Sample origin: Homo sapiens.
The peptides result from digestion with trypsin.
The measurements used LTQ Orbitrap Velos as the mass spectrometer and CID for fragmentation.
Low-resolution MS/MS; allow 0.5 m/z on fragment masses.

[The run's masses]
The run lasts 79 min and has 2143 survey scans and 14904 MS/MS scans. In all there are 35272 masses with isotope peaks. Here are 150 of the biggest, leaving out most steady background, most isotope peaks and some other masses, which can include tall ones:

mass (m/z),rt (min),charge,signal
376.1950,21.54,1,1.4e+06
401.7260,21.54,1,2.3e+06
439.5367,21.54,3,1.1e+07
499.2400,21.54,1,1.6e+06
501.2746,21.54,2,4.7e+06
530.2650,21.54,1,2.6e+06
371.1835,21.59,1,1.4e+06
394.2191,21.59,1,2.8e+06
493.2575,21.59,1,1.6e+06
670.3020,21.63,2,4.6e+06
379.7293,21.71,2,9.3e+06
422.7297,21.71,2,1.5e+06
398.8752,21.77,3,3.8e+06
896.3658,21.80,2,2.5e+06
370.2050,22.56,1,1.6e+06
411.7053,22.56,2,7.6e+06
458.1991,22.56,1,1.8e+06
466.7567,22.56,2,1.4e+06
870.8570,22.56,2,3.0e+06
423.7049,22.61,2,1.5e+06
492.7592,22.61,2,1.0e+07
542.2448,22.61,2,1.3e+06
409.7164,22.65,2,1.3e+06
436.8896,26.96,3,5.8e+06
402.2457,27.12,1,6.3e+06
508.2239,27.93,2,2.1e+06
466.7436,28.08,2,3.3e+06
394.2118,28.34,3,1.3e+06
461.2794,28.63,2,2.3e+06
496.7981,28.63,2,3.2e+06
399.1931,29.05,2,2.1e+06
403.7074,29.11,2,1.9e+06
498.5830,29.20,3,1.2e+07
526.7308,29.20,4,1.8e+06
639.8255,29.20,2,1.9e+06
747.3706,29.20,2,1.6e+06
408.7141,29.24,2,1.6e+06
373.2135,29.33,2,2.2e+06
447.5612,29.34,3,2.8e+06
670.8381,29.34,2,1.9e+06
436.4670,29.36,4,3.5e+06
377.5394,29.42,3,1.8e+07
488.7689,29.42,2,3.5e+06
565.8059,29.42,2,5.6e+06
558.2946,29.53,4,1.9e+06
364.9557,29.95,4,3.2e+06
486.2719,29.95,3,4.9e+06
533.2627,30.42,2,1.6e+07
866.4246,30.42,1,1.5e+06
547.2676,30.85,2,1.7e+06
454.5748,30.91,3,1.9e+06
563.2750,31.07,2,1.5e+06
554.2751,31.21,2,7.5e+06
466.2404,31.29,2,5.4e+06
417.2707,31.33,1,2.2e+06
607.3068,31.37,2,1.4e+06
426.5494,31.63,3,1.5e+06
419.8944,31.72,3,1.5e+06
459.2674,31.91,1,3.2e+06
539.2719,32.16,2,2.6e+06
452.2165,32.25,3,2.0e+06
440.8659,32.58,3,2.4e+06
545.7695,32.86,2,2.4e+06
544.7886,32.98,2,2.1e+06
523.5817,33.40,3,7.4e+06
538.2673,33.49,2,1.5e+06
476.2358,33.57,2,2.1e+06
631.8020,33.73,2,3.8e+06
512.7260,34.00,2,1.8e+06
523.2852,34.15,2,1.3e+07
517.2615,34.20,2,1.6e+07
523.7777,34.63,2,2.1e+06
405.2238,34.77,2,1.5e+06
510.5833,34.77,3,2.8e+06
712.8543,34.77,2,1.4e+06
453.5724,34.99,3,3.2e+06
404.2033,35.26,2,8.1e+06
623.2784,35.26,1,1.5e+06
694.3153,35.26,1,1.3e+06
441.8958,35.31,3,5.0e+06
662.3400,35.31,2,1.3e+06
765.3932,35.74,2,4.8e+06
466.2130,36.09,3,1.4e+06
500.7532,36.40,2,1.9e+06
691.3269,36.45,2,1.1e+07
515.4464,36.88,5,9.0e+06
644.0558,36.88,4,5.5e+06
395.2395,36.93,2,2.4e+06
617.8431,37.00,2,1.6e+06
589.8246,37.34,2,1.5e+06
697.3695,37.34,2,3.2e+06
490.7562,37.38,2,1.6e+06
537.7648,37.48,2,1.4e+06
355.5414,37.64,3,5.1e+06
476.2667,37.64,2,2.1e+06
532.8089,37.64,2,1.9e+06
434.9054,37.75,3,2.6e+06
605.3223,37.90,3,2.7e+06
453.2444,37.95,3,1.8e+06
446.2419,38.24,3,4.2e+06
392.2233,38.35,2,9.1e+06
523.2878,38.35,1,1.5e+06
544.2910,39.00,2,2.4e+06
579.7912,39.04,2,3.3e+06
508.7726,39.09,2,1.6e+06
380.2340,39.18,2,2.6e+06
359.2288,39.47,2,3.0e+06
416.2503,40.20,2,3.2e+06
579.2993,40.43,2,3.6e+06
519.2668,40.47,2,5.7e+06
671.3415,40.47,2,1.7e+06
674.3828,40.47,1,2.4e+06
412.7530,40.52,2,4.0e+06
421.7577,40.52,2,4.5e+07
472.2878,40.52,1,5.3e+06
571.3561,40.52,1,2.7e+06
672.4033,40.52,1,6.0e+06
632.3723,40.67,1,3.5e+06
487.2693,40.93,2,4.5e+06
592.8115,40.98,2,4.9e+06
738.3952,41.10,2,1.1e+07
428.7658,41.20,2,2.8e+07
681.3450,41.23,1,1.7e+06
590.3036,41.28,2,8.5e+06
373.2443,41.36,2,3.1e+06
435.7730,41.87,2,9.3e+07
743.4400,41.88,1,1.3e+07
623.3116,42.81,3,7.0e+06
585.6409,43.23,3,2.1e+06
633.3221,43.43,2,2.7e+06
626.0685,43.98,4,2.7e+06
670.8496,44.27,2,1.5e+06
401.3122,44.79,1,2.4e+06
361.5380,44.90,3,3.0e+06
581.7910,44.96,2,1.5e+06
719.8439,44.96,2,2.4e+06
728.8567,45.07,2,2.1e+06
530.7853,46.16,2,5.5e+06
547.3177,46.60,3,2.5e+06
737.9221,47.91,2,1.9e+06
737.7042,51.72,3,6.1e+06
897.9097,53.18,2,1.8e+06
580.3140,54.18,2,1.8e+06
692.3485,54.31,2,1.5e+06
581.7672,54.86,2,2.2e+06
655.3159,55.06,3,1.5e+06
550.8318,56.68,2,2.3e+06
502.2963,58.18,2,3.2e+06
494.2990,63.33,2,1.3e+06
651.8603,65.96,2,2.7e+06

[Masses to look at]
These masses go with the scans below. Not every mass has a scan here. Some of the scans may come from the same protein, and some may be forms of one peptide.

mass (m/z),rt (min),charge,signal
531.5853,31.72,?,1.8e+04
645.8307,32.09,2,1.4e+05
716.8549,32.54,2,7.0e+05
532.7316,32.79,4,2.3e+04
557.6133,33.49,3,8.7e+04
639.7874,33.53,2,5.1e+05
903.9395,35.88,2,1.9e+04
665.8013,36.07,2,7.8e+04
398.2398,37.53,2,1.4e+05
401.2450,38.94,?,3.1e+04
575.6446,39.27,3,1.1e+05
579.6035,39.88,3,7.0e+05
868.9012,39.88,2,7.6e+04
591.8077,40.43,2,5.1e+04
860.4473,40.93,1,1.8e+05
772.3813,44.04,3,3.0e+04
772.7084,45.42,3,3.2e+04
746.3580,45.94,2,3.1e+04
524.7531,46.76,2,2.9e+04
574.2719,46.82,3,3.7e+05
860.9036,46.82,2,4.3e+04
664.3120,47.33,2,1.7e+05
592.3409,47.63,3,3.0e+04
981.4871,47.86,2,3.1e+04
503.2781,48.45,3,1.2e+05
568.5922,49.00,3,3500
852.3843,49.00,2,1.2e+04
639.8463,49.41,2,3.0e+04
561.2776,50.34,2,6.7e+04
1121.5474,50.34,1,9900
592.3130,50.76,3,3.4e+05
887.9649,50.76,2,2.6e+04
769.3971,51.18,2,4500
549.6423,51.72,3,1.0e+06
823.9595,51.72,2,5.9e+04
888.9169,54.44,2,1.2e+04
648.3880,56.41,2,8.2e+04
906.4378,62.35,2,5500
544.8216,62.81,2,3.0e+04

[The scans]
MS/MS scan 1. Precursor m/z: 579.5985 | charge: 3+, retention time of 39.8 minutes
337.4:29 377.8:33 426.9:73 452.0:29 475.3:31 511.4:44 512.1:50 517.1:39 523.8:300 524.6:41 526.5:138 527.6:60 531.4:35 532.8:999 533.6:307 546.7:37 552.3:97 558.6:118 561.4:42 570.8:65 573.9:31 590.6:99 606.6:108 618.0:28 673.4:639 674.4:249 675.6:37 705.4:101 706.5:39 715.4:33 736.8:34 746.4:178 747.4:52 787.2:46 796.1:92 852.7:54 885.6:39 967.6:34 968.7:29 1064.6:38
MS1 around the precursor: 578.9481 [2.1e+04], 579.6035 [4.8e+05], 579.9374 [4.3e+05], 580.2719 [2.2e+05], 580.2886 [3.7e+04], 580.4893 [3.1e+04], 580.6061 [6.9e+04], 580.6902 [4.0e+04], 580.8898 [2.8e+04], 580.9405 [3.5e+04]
Peak annotations:
337.4	b5++
426.9	y8++
517.1	b8++
526.5	b4+
527.6	b4+ isotope
532.8	y10++
590.6	y6+
606.6	y11++
618.0	b10++
673.4	b5+
674.4	b5+ isotope
705.4	y7+
706.5	y7+ isotope
736.8	y13++
746.4	b13++
796.1	b14++
852.7	y8+
885.6	b7+
967.6	y9+
1064.6	y10+
Peptide call: HQPYFPDM[+15.9949]DSSAVVK
Match confidence: 99%

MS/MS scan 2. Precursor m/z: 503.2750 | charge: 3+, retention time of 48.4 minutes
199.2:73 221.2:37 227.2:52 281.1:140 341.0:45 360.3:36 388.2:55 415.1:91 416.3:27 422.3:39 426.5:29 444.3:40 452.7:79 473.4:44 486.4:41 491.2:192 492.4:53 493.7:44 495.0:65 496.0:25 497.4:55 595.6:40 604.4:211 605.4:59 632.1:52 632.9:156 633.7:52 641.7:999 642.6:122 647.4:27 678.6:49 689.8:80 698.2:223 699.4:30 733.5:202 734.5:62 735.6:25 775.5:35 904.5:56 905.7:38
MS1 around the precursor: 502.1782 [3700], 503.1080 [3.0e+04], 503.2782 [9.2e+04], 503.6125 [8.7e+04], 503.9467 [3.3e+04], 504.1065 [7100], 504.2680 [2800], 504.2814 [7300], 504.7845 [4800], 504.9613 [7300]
Peak annotations:
199.2	a2+
227.2	b2+
360.3	y3+
388.2	b6++
452.7	b7++
473.4	y4-H2O+
491.2	y4+
492.4	y4+ isotope
604.4	y5+
605.4	y5+ isotope
641.7	y10++
647.4	b5+
698.2	y11++
733.5	y6+
734.5	y6+ isotope
775.5	b6+
904.5	b7+
905.7	b7+ isotope
Peptide call: LLKEYQELMNVK
Match confidence: 99%

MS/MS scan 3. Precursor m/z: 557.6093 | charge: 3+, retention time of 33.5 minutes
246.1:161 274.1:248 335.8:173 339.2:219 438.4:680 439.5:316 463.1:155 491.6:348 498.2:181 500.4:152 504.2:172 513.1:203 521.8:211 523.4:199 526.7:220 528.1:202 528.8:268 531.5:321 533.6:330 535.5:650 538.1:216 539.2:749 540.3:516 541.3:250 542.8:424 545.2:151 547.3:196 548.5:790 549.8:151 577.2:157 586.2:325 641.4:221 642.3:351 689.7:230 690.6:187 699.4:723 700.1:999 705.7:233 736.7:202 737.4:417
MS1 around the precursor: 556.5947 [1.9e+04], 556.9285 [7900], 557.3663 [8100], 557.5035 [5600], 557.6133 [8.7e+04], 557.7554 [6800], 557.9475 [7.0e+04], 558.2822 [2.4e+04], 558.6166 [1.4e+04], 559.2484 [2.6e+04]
Peak annotations:
246.1	a2+
274.1	b2+
335.8	y5++
521.8	y9++
528.8	y13+++
586.2	y10++
699.4	y12++
Peptide call: SWVQKVTGDHQETR
Match confidence: 90%

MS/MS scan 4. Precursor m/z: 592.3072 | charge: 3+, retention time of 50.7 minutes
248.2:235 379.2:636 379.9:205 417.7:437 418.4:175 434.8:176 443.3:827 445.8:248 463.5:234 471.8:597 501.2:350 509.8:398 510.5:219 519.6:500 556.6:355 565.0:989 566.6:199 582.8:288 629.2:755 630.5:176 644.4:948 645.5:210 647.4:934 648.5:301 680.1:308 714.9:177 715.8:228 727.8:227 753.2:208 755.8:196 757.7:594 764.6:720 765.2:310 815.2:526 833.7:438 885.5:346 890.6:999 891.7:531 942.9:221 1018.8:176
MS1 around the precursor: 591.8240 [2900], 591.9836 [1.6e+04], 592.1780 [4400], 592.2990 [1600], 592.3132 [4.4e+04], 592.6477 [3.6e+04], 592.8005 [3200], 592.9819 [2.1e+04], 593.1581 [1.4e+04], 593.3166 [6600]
Peak annotations:
248.2	y2+
379.2	b6++
417.7	y7++
418.4	y4+
443.3	b7++
445.8	y8++
471.8	b8++
509.8	y9++
519.6	y5+
565.0	b9++
566.6	y10++
629.2	b10++
644.4	b5+
645.5	b5+ isotope
647.4	y6+
648.5	y6+ isotope
714.9	b12++
753.2	y13++
764.6	b13++
815.2	b14++
885.5	b7+
890.6	y8+
891.7	y8+ isotope
Peptide call: NRPEFLQGWQTAVTK
Match confidence: 99%

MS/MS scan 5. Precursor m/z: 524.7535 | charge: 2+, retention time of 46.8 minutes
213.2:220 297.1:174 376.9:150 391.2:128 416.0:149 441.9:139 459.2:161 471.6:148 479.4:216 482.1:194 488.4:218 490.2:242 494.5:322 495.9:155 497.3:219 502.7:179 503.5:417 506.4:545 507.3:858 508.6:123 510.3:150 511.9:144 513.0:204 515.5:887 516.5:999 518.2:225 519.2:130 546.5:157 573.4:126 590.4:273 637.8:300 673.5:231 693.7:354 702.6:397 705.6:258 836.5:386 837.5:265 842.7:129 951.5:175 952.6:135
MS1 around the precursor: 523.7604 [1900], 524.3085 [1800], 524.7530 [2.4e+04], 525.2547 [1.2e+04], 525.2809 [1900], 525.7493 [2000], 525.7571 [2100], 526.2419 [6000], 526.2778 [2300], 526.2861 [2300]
Peak annotations:
213.2	b2+
459.2	b4+
503.5	y5+
515.5	p-H2O++
573.4	y6-NH3+
590.4	y6+
705.6	y7+
836.5	y8+
837.5	y8+ isotope
951.5	y9+
952.6	y9+ isotope
Peptide call: PDMDSSAVVK
Match confidence: 99%

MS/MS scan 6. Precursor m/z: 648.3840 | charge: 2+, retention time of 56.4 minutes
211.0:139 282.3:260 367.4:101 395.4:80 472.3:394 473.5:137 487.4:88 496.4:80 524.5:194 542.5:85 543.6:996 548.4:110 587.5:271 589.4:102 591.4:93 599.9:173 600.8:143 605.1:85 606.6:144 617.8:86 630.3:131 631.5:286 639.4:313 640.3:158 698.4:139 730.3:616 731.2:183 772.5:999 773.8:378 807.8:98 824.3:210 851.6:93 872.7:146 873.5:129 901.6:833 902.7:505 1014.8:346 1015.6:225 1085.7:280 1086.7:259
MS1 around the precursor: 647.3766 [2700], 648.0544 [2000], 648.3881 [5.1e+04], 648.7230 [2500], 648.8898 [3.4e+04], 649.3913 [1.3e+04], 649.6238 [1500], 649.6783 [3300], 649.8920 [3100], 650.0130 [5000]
Peak annotations:
211.0	b2+
282.3	b3+
367.4	a4+
395.4	b4+
472.3	y4+
496.4	a5+
524.5	b5+
543.6	y10++
587.5	y5+
599.9	y11++
639.4	p-H2O++
698.4	y6-NH3+
772.5	y7+
824.3	b8+
901.6	y8+
902.7	y8+ isotope
1014.8	y9+
1015.6	y9+ isotope
1085.7	y10+
Peptide call: PLALEGKDLLAR
Match confidence: 99%

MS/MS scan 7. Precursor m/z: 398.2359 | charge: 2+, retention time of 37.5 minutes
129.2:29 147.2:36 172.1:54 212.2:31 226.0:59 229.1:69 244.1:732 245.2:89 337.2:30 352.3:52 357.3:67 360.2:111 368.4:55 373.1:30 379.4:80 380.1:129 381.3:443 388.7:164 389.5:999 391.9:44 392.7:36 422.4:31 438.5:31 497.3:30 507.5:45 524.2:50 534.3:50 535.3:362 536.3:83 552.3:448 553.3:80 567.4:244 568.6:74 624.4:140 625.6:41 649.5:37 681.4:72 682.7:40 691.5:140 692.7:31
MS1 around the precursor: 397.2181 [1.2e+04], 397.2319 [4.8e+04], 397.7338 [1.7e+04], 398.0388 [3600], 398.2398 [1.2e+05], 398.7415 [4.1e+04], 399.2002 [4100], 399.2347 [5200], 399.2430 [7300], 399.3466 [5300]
Peak annotations:
129.2	y1-H2O+
147.2	y1+
172.1	b2+
212.2	b3-NH3+
229.1	b3+
244.1	y2+
357.3	y3+
389.5	p-H2O++
534.3	b6-H2O+
535.3	b6-NH3+
536.3	b6-NH3+ isotope
552.3	b6+
553.3	b6+ isotope
567.4	y5+
624.4	y6+
625.6	y6+ isotope
649.5	b7+
681.4	y7+
Peptide call: NGGPLIPK
Match confidence: 99%

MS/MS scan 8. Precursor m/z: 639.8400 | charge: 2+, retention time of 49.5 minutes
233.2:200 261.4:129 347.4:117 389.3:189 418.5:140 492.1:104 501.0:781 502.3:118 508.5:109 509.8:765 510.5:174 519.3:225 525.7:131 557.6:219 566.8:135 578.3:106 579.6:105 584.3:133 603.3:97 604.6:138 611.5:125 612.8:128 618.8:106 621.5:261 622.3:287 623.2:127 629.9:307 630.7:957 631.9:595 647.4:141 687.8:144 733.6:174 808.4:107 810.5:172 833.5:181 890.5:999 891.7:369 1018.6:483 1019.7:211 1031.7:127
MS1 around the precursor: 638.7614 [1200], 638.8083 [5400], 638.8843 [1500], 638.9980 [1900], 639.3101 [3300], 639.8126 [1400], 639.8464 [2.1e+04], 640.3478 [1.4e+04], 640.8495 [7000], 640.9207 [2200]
Against scan 4, this peptide measures about 496.23 Da lighter. The peaks in common include that scan's y5+, y6+, y8+ and y9++. Shifted by that mass: scan 4's b7+ to 389.3 (b3+ here).
Peak annotations:
233.2	a2+
261.4	b2+
347.4	y3+
389.3	b3+
501.0	y9-H2O++
509.8	y9++
519.3	y5+
630.7	p-H2O++
647.4	y6+
833.5	y7+
890.5	y8+
891.7	y8+ isotope
1018.6	y9+
1019.7	y9+ isotope
1031.7	b9+
Peptide call: FLQGWQTAVTK
Match confidence: 99%

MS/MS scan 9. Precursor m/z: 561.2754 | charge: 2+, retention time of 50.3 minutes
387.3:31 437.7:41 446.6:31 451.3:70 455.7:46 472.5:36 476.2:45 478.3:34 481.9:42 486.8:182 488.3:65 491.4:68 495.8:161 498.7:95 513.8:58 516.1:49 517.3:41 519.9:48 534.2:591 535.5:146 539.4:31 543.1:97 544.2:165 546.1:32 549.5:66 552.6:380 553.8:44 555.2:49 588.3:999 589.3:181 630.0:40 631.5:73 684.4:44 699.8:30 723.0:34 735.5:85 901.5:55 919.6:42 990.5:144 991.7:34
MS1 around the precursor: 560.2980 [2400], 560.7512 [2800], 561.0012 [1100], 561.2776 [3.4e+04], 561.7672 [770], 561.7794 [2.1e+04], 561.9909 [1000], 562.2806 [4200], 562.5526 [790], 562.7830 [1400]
Peak annotations:
491.4	y5+
534.2	b5+
552.6	p-H2O++
588.3	y6+
589.3	y6+ isotope
631.5	b6+
735.5	y7+
901.5	b9-H2O+
919.6	b9+
990.5	b10+
991.7	b10+ isotope
Peptide call: AVTDFPSNSAL
Match confidence: 99%

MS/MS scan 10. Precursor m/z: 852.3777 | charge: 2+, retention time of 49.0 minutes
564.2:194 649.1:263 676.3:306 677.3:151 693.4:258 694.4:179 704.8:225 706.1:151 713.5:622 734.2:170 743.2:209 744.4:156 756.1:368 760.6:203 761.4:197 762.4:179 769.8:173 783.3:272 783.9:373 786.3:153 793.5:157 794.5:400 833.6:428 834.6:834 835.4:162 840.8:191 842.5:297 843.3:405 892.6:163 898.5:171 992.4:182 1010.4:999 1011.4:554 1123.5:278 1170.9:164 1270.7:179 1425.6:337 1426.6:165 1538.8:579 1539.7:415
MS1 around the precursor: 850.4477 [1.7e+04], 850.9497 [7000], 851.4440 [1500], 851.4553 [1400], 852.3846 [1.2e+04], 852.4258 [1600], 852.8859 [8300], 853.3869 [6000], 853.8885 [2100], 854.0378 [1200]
Peak annotations:
564.2	b5-NH3+
676.3	b6-H2O+
693.4	y5+
713.5	b12++
769.8	b13++
794.5	y6+
843.3	p-H2O++
992.4	y8-H2O+
1010.4	y8+
1123.5	y9+
1270.7	y10+
1425.6	b12+
1426.6	b12+ isotope
1538.8	b13+
1539.7	b13+ isotope
Peptide call: SNTMFISETEREIM[+15.9949]
Match confidence: 99%

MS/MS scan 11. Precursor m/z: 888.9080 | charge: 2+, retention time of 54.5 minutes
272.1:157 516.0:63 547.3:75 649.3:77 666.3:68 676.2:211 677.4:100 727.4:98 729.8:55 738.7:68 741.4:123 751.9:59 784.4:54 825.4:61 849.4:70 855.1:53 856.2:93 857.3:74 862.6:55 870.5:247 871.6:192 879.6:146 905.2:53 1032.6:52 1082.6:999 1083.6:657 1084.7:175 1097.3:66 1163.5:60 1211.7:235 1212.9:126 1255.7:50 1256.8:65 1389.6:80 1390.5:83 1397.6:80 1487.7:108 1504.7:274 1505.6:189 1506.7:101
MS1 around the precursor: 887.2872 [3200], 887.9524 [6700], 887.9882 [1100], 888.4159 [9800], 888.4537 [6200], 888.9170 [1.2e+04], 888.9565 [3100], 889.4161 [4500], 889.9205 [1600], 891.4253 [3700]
Peak annotations:
272.1	y2+
547.3	b4-H2O+
666.3	a5+
676.2	b5-H2O+
677.4	b5-H2O+ isotope
727.4	y6+
879.6	p-H2O++
1082.6	y9+
1083.6	y9+ isotope
1163.5	b9+
1211.7	y10+
1389.6	b11+
1390.5	b11+ isotope
1397.6	y11+
1487.7	b12-NH3+
1504.7	b12+
1505.6	b12+ isotope
Peptide call: YNTWEPEENILDPR picked at isotope +1
Match confidence: 90%

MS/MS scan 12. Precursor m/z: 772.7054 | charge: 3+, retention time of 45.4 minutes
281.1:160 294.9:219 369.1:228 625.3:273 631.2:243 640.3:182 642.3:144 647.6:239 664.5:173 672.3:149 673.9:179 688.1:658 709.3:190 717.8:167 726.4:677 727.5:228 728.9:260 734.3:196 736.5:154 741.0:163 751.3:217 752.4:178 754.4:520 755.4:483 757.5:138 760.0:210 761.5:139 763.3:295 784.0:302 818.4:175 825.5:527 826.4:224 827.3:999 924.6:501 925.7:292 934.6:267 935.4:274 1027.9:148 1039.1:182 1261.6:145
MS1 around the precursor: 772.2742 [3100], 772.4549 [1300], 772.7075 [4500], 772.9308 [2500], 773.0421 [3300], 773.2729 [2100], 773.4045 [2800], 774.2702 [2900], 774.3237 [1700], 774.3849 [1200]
Peak annotations:
625.3	y5+
631.2	b13-H2O++
640.3	b13++
642.3	y12++
664.5	b6+
688.1	b14-H2O++
709.3	y6-NH3+
726.4	y6+
727.5	y6+ isotope
734.3	b7-NH3+
751.3	b7+
825.5	y7+
826.4	y7+ isotope
827.3	y16++
924.6	y8+
925.7	y8+ isotope
934.6	y18++
1027.9	y20++
1261.6	b13-H2O+
Peptide call: FN[+0.9840]GESQSPGESGTIVVTLNNHK
Match confidence: 50%

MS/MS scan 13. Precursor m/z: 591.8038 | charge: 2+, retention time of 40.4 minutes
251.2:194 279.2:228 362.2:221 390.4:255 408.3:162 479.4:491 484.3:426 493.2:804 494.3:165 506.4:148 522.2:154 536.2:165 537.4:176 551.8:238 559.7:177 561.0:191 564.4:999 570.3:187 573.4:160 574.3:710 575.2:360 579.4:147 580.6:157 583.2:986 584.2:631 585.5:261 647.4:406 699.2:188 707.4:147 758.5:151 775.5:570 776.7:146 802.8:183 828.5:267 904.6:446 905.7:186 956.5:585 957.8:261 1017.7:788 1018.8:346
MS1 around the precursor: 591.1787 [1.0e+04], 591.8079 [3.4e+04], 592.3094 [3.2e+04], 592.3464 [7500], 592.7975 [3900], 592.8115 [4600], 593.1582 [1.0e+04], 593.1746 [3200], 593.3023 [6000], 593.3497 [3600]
Relative to scan 2, the neutral mass is about 325.21 Da lighter. The peaks in common include that scan's b5+, b6+ and b7+. Shifted by that mass: that scan's y5+ to 279.2 (y2+ here), y6+ to 408.3 (y3+ here).
Peak annotations:
279.2	y2+
408.3	y3+
484.3	b4+
536.2	y4+
583.2	p-H2O++
647.4	b5+
758.5	b6-NH3+
775.5	b6+
776.7	b6+ isotope
828.5	y6+
904.6	b7+
905.7	b7+ isotope
956.5	y7+
1017.7	b8+
1018.8	b8+ isotope
Peptide call: LLKEYQELM[+15.9949]
Match confidence: 99%

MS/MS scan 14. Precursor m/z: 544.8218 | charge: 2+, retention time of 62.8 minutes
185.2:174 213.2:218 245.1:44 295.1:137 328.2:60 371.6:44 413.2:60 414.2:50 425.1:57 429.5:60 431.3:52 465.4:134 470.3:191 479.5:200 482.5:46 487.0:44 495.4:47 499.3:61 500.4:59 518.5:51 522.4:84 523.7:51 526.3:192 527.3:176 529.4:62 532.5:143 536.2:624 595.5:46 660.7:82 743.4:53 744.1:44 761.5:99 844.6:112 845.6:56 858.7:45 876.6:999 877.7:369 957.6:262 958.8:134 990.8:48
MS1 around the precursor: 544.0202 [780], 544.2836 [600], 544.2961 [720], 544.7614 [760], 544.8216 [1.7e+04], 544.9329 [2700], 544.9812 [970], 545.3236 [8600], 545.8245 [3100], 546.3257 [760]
Peak annotations:
185.2	a2+
213.2	b2+
245.1	y2+
328.2	b3+
429.5	b4+
479.5	b8++
495.4	y8++
529.4	a5+
532.5	y4+
536.2	p-H2O++
660.7	y5+
761.5	y6+
844.6	b7+
845.6	b7+ isotope
858.7	y7-H2O+
876.6	y7+
877.7	y7+ isotope
957.6	b8+
958.8	b8+ isotope
Peptide call: VLDTKWTLL
Match confidence: 99%

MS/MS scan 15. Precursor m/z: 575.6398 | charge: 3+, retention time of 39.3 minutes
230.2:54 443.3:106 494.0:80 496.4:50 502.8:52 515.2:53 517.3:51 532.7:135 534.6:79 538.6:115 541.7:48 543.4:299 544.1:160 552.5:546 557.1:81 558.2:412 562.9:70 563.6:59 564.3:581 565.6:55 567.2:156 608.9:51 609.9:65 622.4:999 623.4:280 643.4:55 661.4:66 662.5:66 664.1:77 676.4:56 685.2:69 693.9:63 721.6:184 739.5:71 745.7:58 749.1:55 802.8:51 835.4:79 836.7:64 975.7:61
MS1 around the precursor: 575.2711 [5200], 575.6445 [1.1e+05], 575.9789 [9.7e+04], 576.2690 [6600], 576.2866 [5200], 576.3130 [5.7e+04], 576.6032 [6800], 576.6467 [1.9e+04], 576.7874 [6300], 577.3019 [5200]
Peak annotations:
230.2	b2+
502.8	b9++
517.3	y5-H2O+
532.7	y10++
543.4	b10-H2O++
552.5	b10++
622.4	y6+
623.4	y6+ isotope
643.4	b6-H2O+
661.4	b6+
721.6	y7+
835.4	y8+
Peptide call: TKFNVATQNVSTLSSK
Match confidence: 90%

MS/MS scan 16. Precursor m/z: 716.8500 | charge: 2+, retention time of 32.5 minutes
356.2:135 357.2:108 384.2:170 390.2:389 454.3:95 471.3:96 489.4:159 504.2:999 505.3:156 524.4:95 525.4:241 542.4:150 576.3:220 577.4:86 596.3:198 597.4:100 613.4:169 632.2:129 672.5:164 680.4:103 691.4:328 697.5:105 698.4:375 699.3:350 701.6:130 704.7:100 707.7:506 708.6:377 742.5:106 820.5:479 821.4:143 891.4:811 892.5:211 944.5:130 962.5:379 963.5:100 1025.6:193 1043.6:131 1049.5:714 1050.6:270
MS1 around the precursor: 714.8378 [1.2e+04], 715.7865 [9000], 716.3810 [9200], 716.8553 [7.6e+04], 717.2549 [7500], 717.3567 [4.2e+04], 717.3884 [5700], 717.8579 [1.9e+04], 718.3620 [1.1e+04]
Peak annotations:
356.2	a4+
384.2	b4+
390.2	y3+
454.3	b5-NH3+
471.3	b5+
489.4	y4+
525.4	b6-NH3+ or y10++
542.4	b6+
576.3	y5+
577.4	y5+ isotope
596.3	b7-NH3+
597.4	b7-NH3+ isotope
613.4	b7+
632.2	y12++
691.4	y6+
707.7	p-H2O++
742.5	b8+
820.5	y7+
821.4	y7+ isotope
891.4	y8+
892.5	y8+ isotope
944.5	b10+
962.5	y9+
963.5	y9+ isotope
1025.6	b11-H2O+
1043.6	b11+
1049.5	y10+
1050.6	y10+ isotope
Peptide call: VANVSAAEDSVSQR
Match confidence: 99%

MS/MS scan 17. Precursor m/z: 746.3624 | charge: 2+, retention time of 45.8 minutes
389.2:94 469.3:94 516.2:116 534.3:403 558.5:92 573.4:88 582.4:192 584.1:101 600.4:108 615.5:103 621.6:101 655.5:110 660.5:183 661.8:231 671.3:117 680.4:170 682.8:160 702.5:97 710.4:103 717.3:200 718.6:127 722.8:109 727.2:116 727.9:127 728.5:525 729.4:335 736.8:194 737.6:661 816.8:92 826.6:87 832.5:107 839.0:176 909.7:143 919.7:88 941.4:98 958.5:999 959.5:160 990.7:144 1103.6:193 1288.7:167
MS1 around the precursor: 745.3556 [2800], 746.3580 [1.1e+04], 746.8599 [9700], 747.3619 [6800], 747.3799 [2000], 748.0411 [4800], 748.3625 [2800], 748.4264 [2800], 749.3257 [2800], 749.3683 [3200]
Peak annotations:
389.2	y4+
516.2	b5-H2O+
534.3	b5+
573.4	y6+
660.5	y7+
718.6	b7+
737.6	p-H2O++
832.5	b8+
958.5	y10+
959.5	y10+ isotope
1103.6	b11+
1288.7	b13+
Peptide call: AVTDFPSNSALGQAN
Match confidence: 99%

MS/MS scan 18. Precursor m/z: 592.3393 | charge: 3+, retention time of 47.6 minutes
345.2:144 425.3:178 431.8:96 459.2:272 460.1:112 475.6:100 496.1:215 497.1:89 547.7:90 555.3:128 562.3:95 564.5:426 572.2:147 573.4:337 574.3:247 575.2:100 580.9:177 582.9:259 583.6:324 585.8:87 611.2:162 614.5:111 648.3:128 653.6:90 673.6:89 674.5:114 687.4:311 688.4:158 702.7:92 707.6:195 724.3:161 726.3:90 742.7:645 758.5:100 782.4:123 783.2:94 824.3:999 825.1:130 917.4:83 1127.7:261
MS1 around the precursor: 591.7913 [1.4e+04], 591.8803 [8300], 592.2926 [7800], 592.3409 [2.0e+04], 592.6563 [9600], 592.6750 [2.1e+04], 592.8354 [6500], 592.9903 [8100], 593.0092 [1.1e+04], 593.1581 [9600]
Peak annotations:
345.2	y3+
459.2	y8++
555.3	y5-H2O+ or y10-H2O++
564.5	y10++
573.4	y5+
648.3	b6+
742.7	y14++
824.3	y15++
917.4	y8+
1127.7	y10+
Peptide call: KYGSLVPLSEKEVLGR
Match confidence: 90%

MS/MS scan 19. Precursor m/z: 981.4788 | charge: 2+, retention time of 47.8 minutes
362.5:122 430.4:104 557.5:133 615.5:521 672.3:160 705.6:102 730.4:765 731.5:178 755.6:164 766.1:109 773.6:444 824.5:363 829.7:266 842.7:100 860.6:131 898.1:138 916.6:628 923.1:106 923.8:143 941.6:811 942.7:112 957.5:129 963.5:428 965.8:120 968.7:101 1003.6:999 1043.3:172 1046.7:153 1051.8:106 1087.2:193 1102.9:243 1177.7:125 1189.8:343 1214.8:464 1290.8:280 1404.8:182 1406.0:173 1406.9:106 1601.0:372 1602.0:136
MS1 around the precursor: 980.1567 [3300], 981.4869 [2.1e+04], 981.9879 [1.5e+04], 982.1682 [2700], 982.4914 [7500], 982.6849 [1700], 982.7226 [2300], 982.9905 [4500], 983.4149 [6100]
Peak annotations:
362.5	y3+
557.5	b6+
615.5	y6+
672.3	b7+
730.4	y7+
731.5	y7+ isotope
755.6	b8-H2O+
773.6	b8+
829.7	y8+
842.7	b9-H2O+
860.6	b9+
916.6	y9+
941.6	b10-H2O+
942.7	b10-H2O+ isotope
1003.6	y10+
1046.7	b11+
1102.9	y11+
1189.8	y12+
1214.8	b13-H2O+
1290.8	y13+
1404.8	b15+
1601.0	b17+
1602.0	b17+ isotope
Peptide call: [+42.0106]-LSVSGADTSVSSVDGPVSQK
Match confidence: 85%

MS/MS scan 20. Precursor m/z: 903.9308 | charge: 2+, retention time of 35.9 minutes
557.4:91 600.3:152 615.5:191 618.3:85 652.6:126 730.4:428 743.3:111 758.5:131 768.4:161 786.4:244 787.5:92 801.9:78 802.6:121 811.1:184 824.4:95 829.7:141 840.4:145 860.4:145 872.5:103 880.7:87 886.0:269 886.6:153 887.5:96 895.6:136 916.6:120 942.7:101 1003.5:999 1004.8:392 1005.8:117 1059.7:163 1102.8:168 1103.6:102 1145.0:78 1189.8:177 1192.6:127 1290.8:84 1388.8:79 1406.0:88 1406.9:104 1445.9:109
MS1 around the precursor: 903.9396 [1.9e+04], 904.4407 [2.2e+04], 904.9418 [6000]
Against scan 19, the neutral mass is about 155.10 Da lighter. Recurring here: scan 19's y6+, y7+, y8+, y9+, y10+, y11+, y12+ and y13+. Moved by the same mass: scan 19's b8+ to 618.3 (b7+ here), b17+ to 1445.9 (b16+ here).
Peak annotations:
600.3	b7-H2O+
615.5	y6+
618.3	b7+
730.4	y7+
786.4	b9-H2O+
787.5	b9-H2O+ isotope
801.9	y17-H2O++
811.1	y17++
829.7	y8+
916.6	y9+
1003.5	y10+
1059.7	b12-H2O+
1102.8	y11+
1189.8	y12+
1192.6	b13+
1290.8	y13+
1388.8	y14-NH3+
1406.0	y14+
1445.9	b16+
Peptide call: SVSGADTSVSSVDGPVSQK
Match confidence: 99%

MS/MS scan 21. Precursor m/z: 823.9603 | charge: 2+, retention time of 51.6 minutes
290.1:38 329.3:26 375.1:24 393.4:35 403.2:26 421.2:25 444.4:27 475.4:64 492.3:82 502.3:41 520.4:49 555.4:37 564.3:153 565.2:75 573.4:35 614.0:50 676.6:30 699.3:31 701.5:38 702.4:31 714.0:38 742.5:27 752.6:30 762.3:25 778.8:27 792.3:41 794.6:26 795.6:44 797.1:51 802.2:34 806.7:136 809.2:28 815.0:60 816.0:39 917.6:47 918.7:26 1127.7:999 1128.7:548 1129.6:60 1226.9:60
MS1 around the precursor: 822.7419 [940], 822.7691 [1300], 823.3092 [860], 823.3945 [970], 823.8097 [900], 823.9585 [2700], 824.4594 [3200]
Compared with scan 18, this peptide measures about 128.09 Da lighter. Recurring here: scan 18's y5+, y8+, y10+, y10++ and y14++. Moved by the same mass: scan 18's b6+ to 520.4 (b5+ here).
Peak annotations:
393.4	a4+
403.2	b4-H2O+
421.2	b4+
444.4	y4+
492.3	a5+
502.3	b5-H2O+
520.4	b5+
564.3	y10++
573.4	y5+
614.0	y11++
701.5	y6+
714.0	y13++
742.5	y14++
917.6	y8+
918.7	y8+ isotope
1127.7	y10+
1128.7	y10+ isotope
1226.9	y11+
Peptide call: YGSLVPLSEKEVLGR
Match confidence: 99%

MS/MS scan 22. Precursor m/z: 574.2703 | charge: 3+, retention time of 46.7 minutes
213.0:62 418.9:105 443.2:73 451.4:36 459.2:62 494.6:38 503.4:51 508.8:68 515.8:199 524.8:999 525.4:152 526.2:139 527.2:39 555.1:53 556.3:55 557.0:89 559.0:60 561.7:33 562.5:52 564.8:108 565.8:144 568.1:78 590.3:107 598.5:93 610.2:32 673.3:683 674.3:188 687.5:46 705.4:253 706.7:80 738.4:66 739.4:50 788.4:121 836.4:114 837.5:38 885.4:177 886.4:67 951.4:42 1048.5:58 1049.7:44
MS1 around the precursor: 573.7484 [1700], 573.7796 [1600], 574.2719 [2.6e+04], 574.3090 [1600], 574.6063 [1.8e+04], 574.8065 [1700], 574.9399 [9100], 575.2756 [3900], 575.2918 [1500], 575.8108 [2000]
Relative to scan 1, the neutral mass is about 15.98 Da lighter. The peaks in common include that scan's b5+, b7+, y6+ and y7+. Moved by the same mass, divided by the ion's charge: scan 1's b8++ to 508.8, b13++ to 738.4, y8+ to 836.4, y8++ to 418.9, y9+ to 951.4.
Peak annotations:
418.9	y8++
443.2	b7++
503.4	y5+
508.8	b8++
515.8	y10-H2O++
524.8	y10++
590.3	y6+
598.5	y11++
673.3	b5+
674.3	b5+ isotope
705.4	y7+
738.4	b13++
836.4	y8+
837.5	y8+ isotope
885.4	b7+
886.4	b7+ isotope
951.4	y9+
1048.5	y10+
Peptide call: HQPYFPDMDSSAVVK
Match confidence: 99%

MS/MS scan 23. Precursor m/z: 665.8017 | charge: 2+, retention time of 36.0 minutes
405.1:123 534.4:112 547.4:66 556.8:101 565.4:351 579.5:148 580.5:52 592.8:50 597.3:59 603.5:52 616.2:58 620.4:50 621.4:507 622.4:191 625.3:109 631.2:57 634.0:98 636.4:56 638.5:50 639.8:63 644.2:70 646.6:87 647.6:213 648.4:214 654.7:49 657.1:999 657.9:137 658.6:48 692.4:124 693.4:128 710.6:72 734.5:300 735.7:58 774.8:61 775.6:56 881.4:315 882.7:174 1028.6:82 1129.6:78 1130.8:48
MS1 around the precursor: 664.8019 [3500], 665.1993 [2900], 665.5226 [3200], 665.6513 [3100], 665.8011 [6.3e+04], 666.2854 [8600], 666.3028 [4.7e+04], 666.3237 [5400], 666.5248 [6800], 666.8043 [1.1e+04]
Peak annotations:
405.1	y3+
534.4	y4+
565.4	y9++
579.5	b5-H2O+
580.5	b5-H2O+ isotope
597.3	b5+
603.5	y5-H2O+
621.4	y5+
622.4	y5+ isotope
657.1	p-H2O++
692.4	b6-H2O+
693.4	b6-NH3+
710.6	b6+
734.5	y6+
735.7	y6+ isotope
881.4	y7+
1028.6	y8+
1129.6	y9+
1130.8	y9+ isotope
Peptide call: SNTM[+15.9949]FISETER
Match confidence: 99%

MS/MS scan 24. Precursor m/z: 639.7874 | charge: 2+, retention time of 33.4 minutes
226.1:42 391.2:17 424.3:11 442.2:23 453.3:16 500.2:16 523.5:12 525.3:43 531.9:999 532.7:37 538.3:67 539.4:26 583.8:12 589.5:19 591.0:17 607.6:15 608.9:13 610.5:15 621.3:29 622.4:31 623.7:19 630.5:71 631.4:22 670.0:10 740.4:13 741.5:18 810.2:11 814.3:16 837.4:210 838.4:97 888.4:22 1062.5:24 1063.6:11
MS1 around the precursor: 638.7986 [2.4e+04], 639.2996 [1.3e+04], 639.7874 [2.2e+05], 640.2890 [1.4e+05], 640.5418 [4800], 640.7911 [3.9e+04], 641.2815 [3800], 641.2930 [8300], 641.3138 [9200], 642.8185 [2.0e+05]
Peak annotations:
424.3	b4-H2O+
442.2	b4+
531.9	y9++
538.3	y4+
837.4	y7+
838.4	y7+ isotope
888.4	b8+
1062.5	y9+
1063.6	y9+ isotope
Peptide call: TDPQPSDFPM[+15.9949]K
Match confidence: 99%

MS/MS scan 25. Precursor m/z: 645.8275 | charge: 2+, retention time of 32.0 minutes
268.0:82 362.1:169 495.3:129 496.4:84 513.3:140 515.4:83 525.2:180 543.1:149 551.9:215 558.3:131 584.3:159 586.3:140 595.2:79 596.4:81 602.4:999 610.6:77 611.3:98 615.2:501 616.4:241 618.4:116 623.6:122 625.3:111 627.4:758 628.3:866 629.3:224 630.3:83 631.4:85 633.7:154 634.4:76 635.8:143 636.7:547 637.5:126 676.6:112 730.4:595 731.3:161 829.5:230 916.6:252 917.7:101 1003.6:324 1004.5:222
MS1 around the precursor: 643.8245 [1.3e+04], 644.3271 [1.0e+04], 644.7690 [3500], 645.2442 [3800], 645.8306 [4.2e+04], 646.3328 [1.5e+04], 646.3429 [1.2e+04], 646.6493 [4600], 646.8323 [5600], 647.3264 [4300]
Against scan 20, the neutral mass is about 516.21 Da lighter. Shared peaks include scan 20's y6+, y7+, y8+, y9+ and y10+.
Peak annotations:
362.1	y3+
551.9	y11++
558.3	y5+
595.2	y12++
615.2	y6+
616.4	y6+ isotope
636.7	p-H2O++
730.4	y7+
731.3	y7+ isotope
829.5	y8+
916.6	y9+
917.7	y9+ isotope
1003.6	y10+
1004.5	y10+ isotope
Peptide call: TSVSSVDGPVSQK
Match confidence: 99%

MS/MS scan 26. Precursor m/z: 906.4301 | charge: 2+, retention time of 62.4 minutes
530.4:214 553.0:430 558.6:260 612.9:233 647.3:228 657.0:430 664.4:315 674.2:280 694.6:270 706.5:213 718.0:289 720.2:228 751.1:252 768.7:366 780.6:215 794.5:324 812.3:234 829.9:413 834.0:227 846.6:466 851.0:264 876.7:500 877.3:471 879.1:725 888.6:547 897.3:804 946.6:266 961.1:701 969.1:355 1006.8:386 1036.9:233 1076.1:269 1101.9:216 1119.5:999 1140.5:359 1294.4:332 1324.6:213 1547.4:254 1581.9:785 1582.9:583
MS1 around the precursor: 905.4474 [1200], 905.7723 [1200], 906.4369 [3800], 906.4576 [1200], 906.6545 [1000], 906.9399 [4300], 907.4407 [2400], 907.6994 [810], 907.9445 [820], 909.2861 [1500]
Peak annotations:
897.3	p-H2O++
1006.8	y9+ or b10+
1101.9	b11-H2O+
1581.9	b15+
1582.9	b15+ isotope
Peptide call: GSSFLGKELSLDEAFPD
Match confidence: 25%

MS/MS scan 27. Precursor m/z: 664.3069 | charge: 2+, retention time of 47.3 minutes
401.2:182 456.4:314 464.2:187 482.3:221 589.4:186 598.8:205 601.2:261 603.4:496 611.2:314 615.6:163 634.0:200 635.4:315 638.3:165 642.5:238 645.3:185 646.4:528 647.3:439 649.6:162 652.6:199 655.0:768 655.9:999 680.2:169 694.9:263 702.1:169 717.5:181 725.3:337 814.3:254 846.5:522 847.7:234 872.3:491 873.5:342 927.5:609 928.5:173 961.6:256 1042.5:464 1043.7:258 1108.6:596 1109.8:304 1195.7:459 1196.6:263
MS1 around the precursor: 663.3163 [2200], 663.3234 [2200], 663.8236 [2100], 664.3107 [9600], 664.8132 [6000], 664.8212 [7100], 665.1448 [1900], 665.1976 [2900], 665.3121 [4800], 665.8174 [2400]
Peak annotations:
456.4	b4+
464.2	y4-H2O+
482.3	y4+
603.4	b5+
611.2	y5+
655.0	p-H2O++
717.5	b6+
725.3	y6+
846.5	b7+
847.7	b7+ isotope
872.3	y7+
873.5	y7+ isotope
961.6	b8+
1108.6	b9+
1109.8	b9+ isotope
1195.7	b10+
1196.6	b10+ isotope
Peptide call: LKDVFNEDFSN
Match confidence: 99%

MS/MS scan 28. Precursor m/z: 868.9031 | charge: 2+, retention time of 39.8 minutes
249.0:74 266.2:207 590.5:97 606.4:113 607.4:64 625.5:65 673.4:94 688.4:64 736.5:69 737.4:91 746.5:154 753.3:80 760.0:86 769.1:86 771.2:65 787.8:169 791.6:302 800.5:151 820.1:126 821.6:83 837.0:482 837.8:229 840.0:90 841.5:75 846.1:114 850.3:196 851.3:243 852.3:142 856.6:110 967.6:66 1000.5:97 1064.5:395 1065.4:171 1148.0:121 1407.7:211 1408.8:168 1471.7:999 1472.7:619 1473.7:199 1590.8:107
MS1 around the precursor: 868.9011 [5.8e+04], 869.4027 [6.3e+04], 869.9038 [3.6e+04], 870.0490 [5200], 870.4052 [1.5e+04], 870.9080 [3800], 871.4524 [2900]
Same neutral mass as scan 1, at another charge and at about the same time. Recurring here: that scan's b5+, b13++, y6+, y9+, y10+, y11++ and y13++.
Peak annotations:
249.0	b2-NH3+
266.2	b2+
590.5	y6+
606.4	y11++
673.4	b5+
736.5	y13++
746.5	b13++
753.3	b6-NH3+
791.6	y14-H2O++
800.5	y14++
967.6	y9+
1064.5	y10+
1065.4	y10+ isotope
1471.7	y13+
1472.7	y13+ isotope
1590.8	b14+
Peptide call: HQPYFPDM[+15.9949]DSSAVVK
Match confidence: 98%

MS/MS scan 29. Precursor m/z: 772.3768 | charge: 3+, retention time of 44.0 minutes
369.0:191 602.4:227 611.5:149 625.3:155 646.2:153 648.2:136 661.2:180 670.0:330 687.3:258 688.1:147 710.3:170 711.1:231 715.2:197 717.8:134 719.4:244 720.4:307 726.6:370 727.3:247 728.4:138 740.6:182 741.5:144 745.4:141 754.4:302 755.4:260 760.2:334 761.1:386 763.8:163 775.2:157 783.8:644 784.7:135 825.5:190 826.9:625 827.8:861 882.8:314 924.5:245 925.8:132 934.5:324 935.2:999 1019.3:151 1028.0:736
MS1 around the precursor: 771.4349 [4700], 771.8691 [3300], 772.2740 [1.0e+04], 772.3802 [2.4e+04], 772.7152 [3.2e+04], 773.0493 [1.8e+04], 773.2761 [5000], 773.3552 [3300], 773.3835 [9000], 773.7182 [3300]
Peak annotations:
625.3	y5+
646.2	b6-NH3+
687.3	b14-H2O++
726.6	y6+
783.8	y15++
825.5	y7+
826.9	y16++
924.5	y8+
934.5	y18++
1028.0	y20++
Peptide call: FNGESQSPGESGTIVVTLNNHK
Match confidence: 90%

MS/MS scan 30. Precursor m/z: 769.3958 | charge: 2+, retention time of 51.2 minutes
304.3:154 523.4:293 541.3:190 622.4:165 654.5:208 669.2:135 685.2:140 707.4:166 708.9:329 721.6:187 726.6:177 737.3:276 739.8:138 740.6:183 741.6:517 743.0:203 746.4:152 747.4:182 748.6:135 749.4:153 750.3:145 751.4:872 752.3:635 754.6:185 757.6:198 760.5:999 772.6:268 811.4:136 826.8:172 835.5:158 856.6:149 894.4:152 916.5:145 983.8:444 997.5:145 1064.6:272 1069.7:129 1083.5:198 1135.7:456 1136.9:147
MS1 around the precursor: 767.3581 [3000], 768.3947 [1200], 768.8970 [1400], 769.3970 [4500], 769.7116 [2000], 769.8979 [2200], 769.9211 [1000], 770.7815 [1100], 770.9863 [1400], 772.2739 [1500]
Peak annotations:
304.3	b2+
622.4	y6+
721.6	y7+
760.5	p-H2O++
835.5	y8+
916.5	b8+
1064.6	y10+
1135.7	y11+
Peptide call: [+42.0106]-FNVATQNVSTLSSK
Match confidence: 35%

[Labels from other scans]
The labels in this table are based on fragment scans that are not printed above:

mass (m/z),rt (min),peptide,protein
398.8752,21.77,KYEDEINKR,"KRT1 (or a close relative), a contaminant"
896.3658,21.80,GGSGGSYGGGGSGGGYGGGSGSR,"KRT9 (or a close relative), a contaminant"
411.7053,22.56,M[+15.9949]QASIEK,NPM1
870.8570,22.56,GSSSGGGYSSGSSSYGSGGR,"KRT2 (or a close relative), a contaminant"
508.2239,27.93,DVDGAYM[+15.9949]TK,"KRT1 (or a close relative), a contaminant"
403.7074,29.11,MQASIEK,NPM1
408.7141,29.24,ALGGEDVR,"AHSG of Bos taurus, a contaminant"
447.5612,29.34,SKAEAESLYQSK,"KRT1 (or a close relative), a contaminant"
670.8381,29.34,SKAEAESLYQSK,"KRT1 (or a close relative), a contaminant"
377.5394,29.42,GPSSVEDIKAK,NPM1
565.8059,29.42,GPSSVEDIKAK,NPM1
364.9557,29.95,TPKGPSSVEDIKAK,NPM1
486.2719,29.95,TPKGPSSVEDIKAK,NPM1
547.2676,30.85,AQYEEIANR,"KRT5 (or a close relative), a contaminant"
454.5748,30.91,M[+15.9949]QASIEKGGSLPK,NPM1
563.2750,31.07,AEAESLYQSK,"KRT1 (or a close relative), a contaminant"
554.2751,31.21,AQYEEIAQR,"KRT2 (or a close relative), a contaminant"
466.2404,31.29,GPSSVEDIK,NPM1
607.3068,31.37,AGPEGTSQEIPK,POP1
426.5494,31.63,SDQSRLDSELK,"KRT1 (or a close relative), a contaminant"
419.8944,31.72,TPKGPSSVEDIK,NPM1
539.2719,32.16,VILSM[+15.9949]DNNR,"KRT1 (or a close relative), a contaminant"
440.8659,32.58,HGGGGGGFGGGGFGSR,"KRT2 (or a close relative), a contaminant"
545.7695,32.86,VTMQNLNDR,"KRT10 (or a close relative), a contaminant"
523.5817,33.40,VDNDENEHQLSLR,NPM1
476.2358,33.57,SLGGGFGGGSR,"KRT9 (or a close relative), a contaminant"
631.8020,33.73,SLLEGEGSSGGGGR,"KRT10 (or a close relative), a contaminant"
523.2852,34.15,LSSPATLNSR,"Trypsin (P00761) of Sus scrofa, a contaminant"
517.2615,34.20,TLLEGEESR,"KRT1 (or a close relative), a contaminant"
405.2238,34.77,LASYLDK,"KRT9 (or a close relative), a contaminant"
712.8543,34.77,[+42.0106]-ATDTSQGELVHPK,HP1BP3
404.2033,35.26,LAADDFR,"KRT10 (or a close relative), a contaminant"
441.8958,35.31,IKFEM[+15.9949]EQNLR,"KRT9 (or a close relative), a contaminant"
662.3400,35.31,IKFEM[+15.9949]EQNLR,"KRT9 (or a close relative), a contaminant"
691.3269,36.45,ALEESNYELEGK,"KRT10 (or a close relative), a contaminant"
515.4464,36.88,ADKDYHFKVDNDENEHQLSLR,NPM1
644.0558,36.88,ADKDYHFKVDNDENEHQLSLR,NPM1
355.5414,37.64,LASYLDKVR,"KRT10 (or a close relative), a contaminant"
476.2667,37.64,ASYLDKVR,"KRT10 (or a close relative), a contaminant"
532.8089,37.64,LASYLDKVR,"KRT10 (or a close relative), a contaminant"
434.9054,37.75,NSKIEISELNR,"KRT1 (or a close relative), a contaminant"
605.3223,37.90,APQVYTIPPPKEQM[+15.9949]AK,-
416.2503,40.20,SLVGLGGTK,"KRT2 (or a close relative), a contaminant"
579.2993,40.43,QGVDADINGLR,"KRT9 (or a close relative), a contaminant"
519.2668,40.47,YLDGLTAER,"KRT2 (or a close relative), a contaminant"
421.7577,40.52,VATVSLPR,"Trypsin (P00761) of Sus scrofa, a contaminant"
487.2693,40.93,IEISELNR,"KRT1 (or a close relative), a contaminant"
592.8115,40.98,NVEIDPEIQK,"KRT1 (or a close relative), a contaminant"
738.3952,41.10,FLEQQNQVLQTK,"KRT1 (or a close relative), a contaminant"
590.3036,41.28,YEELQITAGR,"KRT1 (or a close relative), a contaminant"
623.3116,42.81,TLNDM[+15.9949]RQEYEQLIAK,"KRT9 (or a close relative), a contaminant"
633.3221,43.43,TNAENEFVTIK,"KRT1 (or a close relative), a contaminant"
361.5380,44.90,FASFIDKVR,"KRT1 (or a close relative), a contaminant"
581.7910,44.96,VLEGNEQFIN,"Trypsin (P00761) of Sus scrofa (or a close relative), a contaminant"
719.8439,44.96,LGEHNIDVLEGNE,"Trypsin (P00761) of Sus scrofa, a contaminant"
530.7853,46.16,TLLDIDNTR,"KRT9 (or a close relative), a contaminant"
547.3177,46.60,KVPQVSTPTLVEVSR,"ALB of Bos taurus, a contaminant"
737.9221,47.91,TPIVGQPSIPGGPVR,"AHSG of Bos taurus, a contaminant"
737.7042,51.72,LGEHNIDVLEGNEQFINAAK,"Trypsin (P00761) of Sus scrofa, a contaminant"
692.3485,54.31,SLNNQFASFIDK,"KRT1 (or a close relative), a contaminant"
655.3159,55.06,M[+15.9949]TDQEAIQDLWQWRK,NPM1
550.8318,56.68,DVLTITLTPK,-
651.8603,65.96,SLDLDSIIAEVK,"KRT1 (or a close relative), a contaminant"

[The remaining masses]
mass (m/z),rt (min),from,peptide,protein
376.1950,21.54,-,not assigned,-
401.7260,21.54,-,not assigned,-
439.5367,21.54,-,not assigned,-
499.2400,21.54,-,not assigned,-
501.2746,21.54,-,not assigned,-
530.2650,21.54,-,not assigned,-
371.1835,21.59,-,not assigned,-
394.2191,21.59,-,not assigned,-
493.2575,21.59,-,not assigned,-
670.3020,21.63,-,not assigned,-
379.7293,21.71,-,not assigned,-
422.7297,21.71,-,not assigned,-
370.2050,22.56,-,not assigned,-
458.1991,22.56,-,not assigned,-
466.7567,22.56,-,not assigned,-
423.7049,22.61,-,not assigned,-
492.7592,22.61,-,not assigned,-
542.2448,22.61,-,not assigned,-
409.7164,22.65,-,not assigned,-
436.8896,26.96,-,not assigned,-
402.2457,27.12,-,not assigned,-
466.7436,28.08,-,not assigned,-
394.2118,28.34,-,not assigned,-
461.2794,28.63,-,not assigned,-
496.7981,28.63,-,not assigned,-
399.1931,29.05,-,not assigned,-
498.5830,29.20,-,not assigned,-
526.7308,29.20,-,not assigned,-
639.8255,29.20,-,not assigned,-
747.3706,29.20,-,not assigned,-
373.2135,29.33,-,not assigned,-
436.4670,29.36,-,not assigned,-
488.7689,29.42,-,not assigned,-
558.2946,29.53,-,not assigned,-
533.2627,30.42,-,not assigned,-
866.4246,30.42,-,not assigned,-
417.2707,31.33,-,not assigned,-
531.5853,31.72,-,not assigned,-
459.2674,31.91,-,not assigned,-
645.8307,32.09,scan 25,TSVSSVDGPVSQK,SENP5
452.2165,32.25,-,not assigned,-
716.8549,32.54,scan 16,VANVSAAEDSVSQR,DDX56
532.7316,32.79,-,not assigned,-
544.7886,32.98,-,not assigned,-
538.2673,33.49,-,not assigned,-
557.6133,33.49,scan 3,SWVQKVTGDHQETR,SENP5
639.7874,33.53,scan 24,TDPQPSDFPM[+15.9949]K,SENP5
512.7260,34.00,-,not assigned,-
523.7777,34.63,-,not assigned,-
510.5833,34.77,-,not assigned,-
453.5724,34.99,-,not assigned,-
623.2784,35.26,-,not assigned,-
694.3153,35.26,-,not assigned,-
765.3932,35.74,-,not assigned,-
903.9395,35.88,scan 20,SVSGADTSVSSVDGPVSQK,SENP5
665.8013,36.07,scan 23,SNTM[+15.9949]FISETER,SENP5
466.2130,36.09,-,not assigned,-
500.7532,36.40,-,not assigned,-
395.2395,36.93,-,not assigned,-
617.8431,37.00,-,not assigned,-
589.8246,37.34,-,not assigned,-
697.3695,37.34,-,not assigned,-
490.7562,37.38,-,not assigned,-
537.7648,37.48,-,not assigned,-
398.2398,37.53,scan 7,NGGPLIPK,SENP5
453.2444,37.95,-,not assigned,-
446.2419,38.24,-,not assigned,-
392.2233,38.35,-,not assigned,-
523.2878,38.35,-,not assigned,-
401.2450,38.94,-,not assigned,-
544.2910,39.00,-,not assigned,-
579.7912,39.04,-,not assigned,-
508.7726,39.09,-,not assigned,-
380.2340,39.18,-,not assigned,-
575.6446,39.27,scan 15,TKFNVATQNVSTLSSK,SENP5
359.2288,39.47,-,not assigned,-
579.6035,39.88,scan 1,HQPYFPDM[+15.9949]DSSAVVK,SENP5
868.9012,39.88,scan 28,HQPYFPDM[+15.9949]DSSAVVK,SENP5
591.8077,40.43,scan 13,LLKEYQELM[+15.9949],"KRT6C (or a close relative), a contaminant"
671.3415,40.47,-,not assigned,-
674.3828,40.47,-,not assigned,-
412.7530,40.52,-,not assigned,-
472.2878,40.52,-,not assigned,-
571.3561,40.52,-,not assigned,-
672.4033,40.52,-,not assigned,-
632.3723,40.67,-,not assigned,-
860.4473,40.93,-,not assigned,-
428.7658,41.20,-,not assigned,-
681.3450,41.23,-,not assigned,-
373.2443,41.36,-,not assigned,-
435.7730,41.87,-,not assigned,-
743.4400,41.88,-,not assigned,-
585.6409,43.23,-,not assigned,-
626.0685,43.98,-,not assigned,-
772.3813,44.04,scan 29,FNGESQSPGESGTIVVTLNNHK,SENP5
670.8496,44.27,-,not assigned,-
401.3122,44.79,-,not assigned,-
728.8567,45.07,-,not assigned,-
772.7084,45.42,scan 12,FN[+0.9840]GESQSPGESGTIVVTLNNHK (uncertain),"SENP5, if the peptide is right"
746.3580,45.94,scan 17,AVTDFPSNSALGQAN,SENP5
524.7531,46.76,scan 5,PDMDSSAVVK,SENP5
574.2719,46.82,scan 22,HQPYFPDMDSSAVVK,SENP5
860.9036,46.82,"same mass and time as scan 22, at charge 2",HQPYFPDMDSSAVVK,SENP5
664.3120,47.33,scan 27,LKDVFNEDFSN,SENP5
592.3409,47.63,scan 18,KYGSLVPLSEKEVLGR,SENP5
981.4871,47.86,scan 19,[+42.0106]-LSVSGADTSVSSVDGPVSQK,SENP5
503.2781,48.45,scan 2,LLKEYQELMNVK,"KRT6C (or a close relative), a contaminant"
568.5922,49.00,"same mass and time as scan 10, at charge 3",SNTMFISETEREIM[+15.9949],SENP5
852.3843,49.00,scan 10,SNTMFISETEREIM[+15.9949],SENP5
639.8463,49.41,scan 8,FLQGWQTAVTK,SENP5
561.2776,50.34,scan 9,AVTDFPSNSAL,SENP5
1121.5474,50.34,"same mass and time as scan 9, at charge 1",AVTDFPSNSAL,SENP5
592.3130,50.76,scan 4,NRPEFLQGWQTAVTK,SENP5
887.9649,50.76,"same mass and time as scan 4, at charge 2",NRPEFLQGWQTAVTK,SENP5
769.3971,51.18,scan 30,[+42.0106]-FNVATQNVSTLSSK (only a guess),"SENP5, if the peptide is right"
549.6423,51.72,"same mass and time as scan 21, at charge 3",YGSLVPLSEKEVLGR,SENP5
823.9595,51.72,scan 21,YGSLVPLSEKEVLGR,SENP5
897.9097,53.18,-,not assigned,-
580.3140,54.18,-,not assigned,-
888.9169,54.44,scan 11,YNTWEPEENILDPR picked at isotope +1,CBX4
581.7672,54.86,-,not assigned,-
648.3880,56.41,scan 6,PLALEGKDLLAR,DDX56
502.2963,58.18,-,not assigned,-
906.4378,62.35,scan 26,GSSFLGKELSLDEAFPD (only a guess),"SENP5, if the peptide is right"
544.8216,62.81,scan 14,VLDTKWTLL,"KRT6C (or a close relative), a contaminant"
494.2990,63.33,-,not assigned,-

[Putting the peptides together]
- Scans 1, 3, 4, 5, 7, 8, 9, 10, 15, 17, 18, 19, 20, 21, 22, 23, 24, 25, 27, 28 and 29: 19 peptides of Sentrin-specific protease 5 (SENP5, Q96HI0). These scans cover residues 80-95, 139-153, 159-191, 208-215, 266-279, 303-317, 382-395, 413-432, 513-539 and 688-702 of its 755 residues. Scans 12, 26 and 30 may belong here too.
- Scans 2, 13 and 14: 3 peptides of Keratin, type II cytoskeletal 6C (KRT6C, P48668), a common contaminant. These scans cover residues 190-198 and 444-455 of its 564 residues. Each could also come from a close relative.
- Scans 6 and 16: 2 peptides of Probable ATP-dependent RNA helicase DDX56 (DDX56, Q9NY93). These scans cover residues 39-50 and 115-128 of its 547 residues.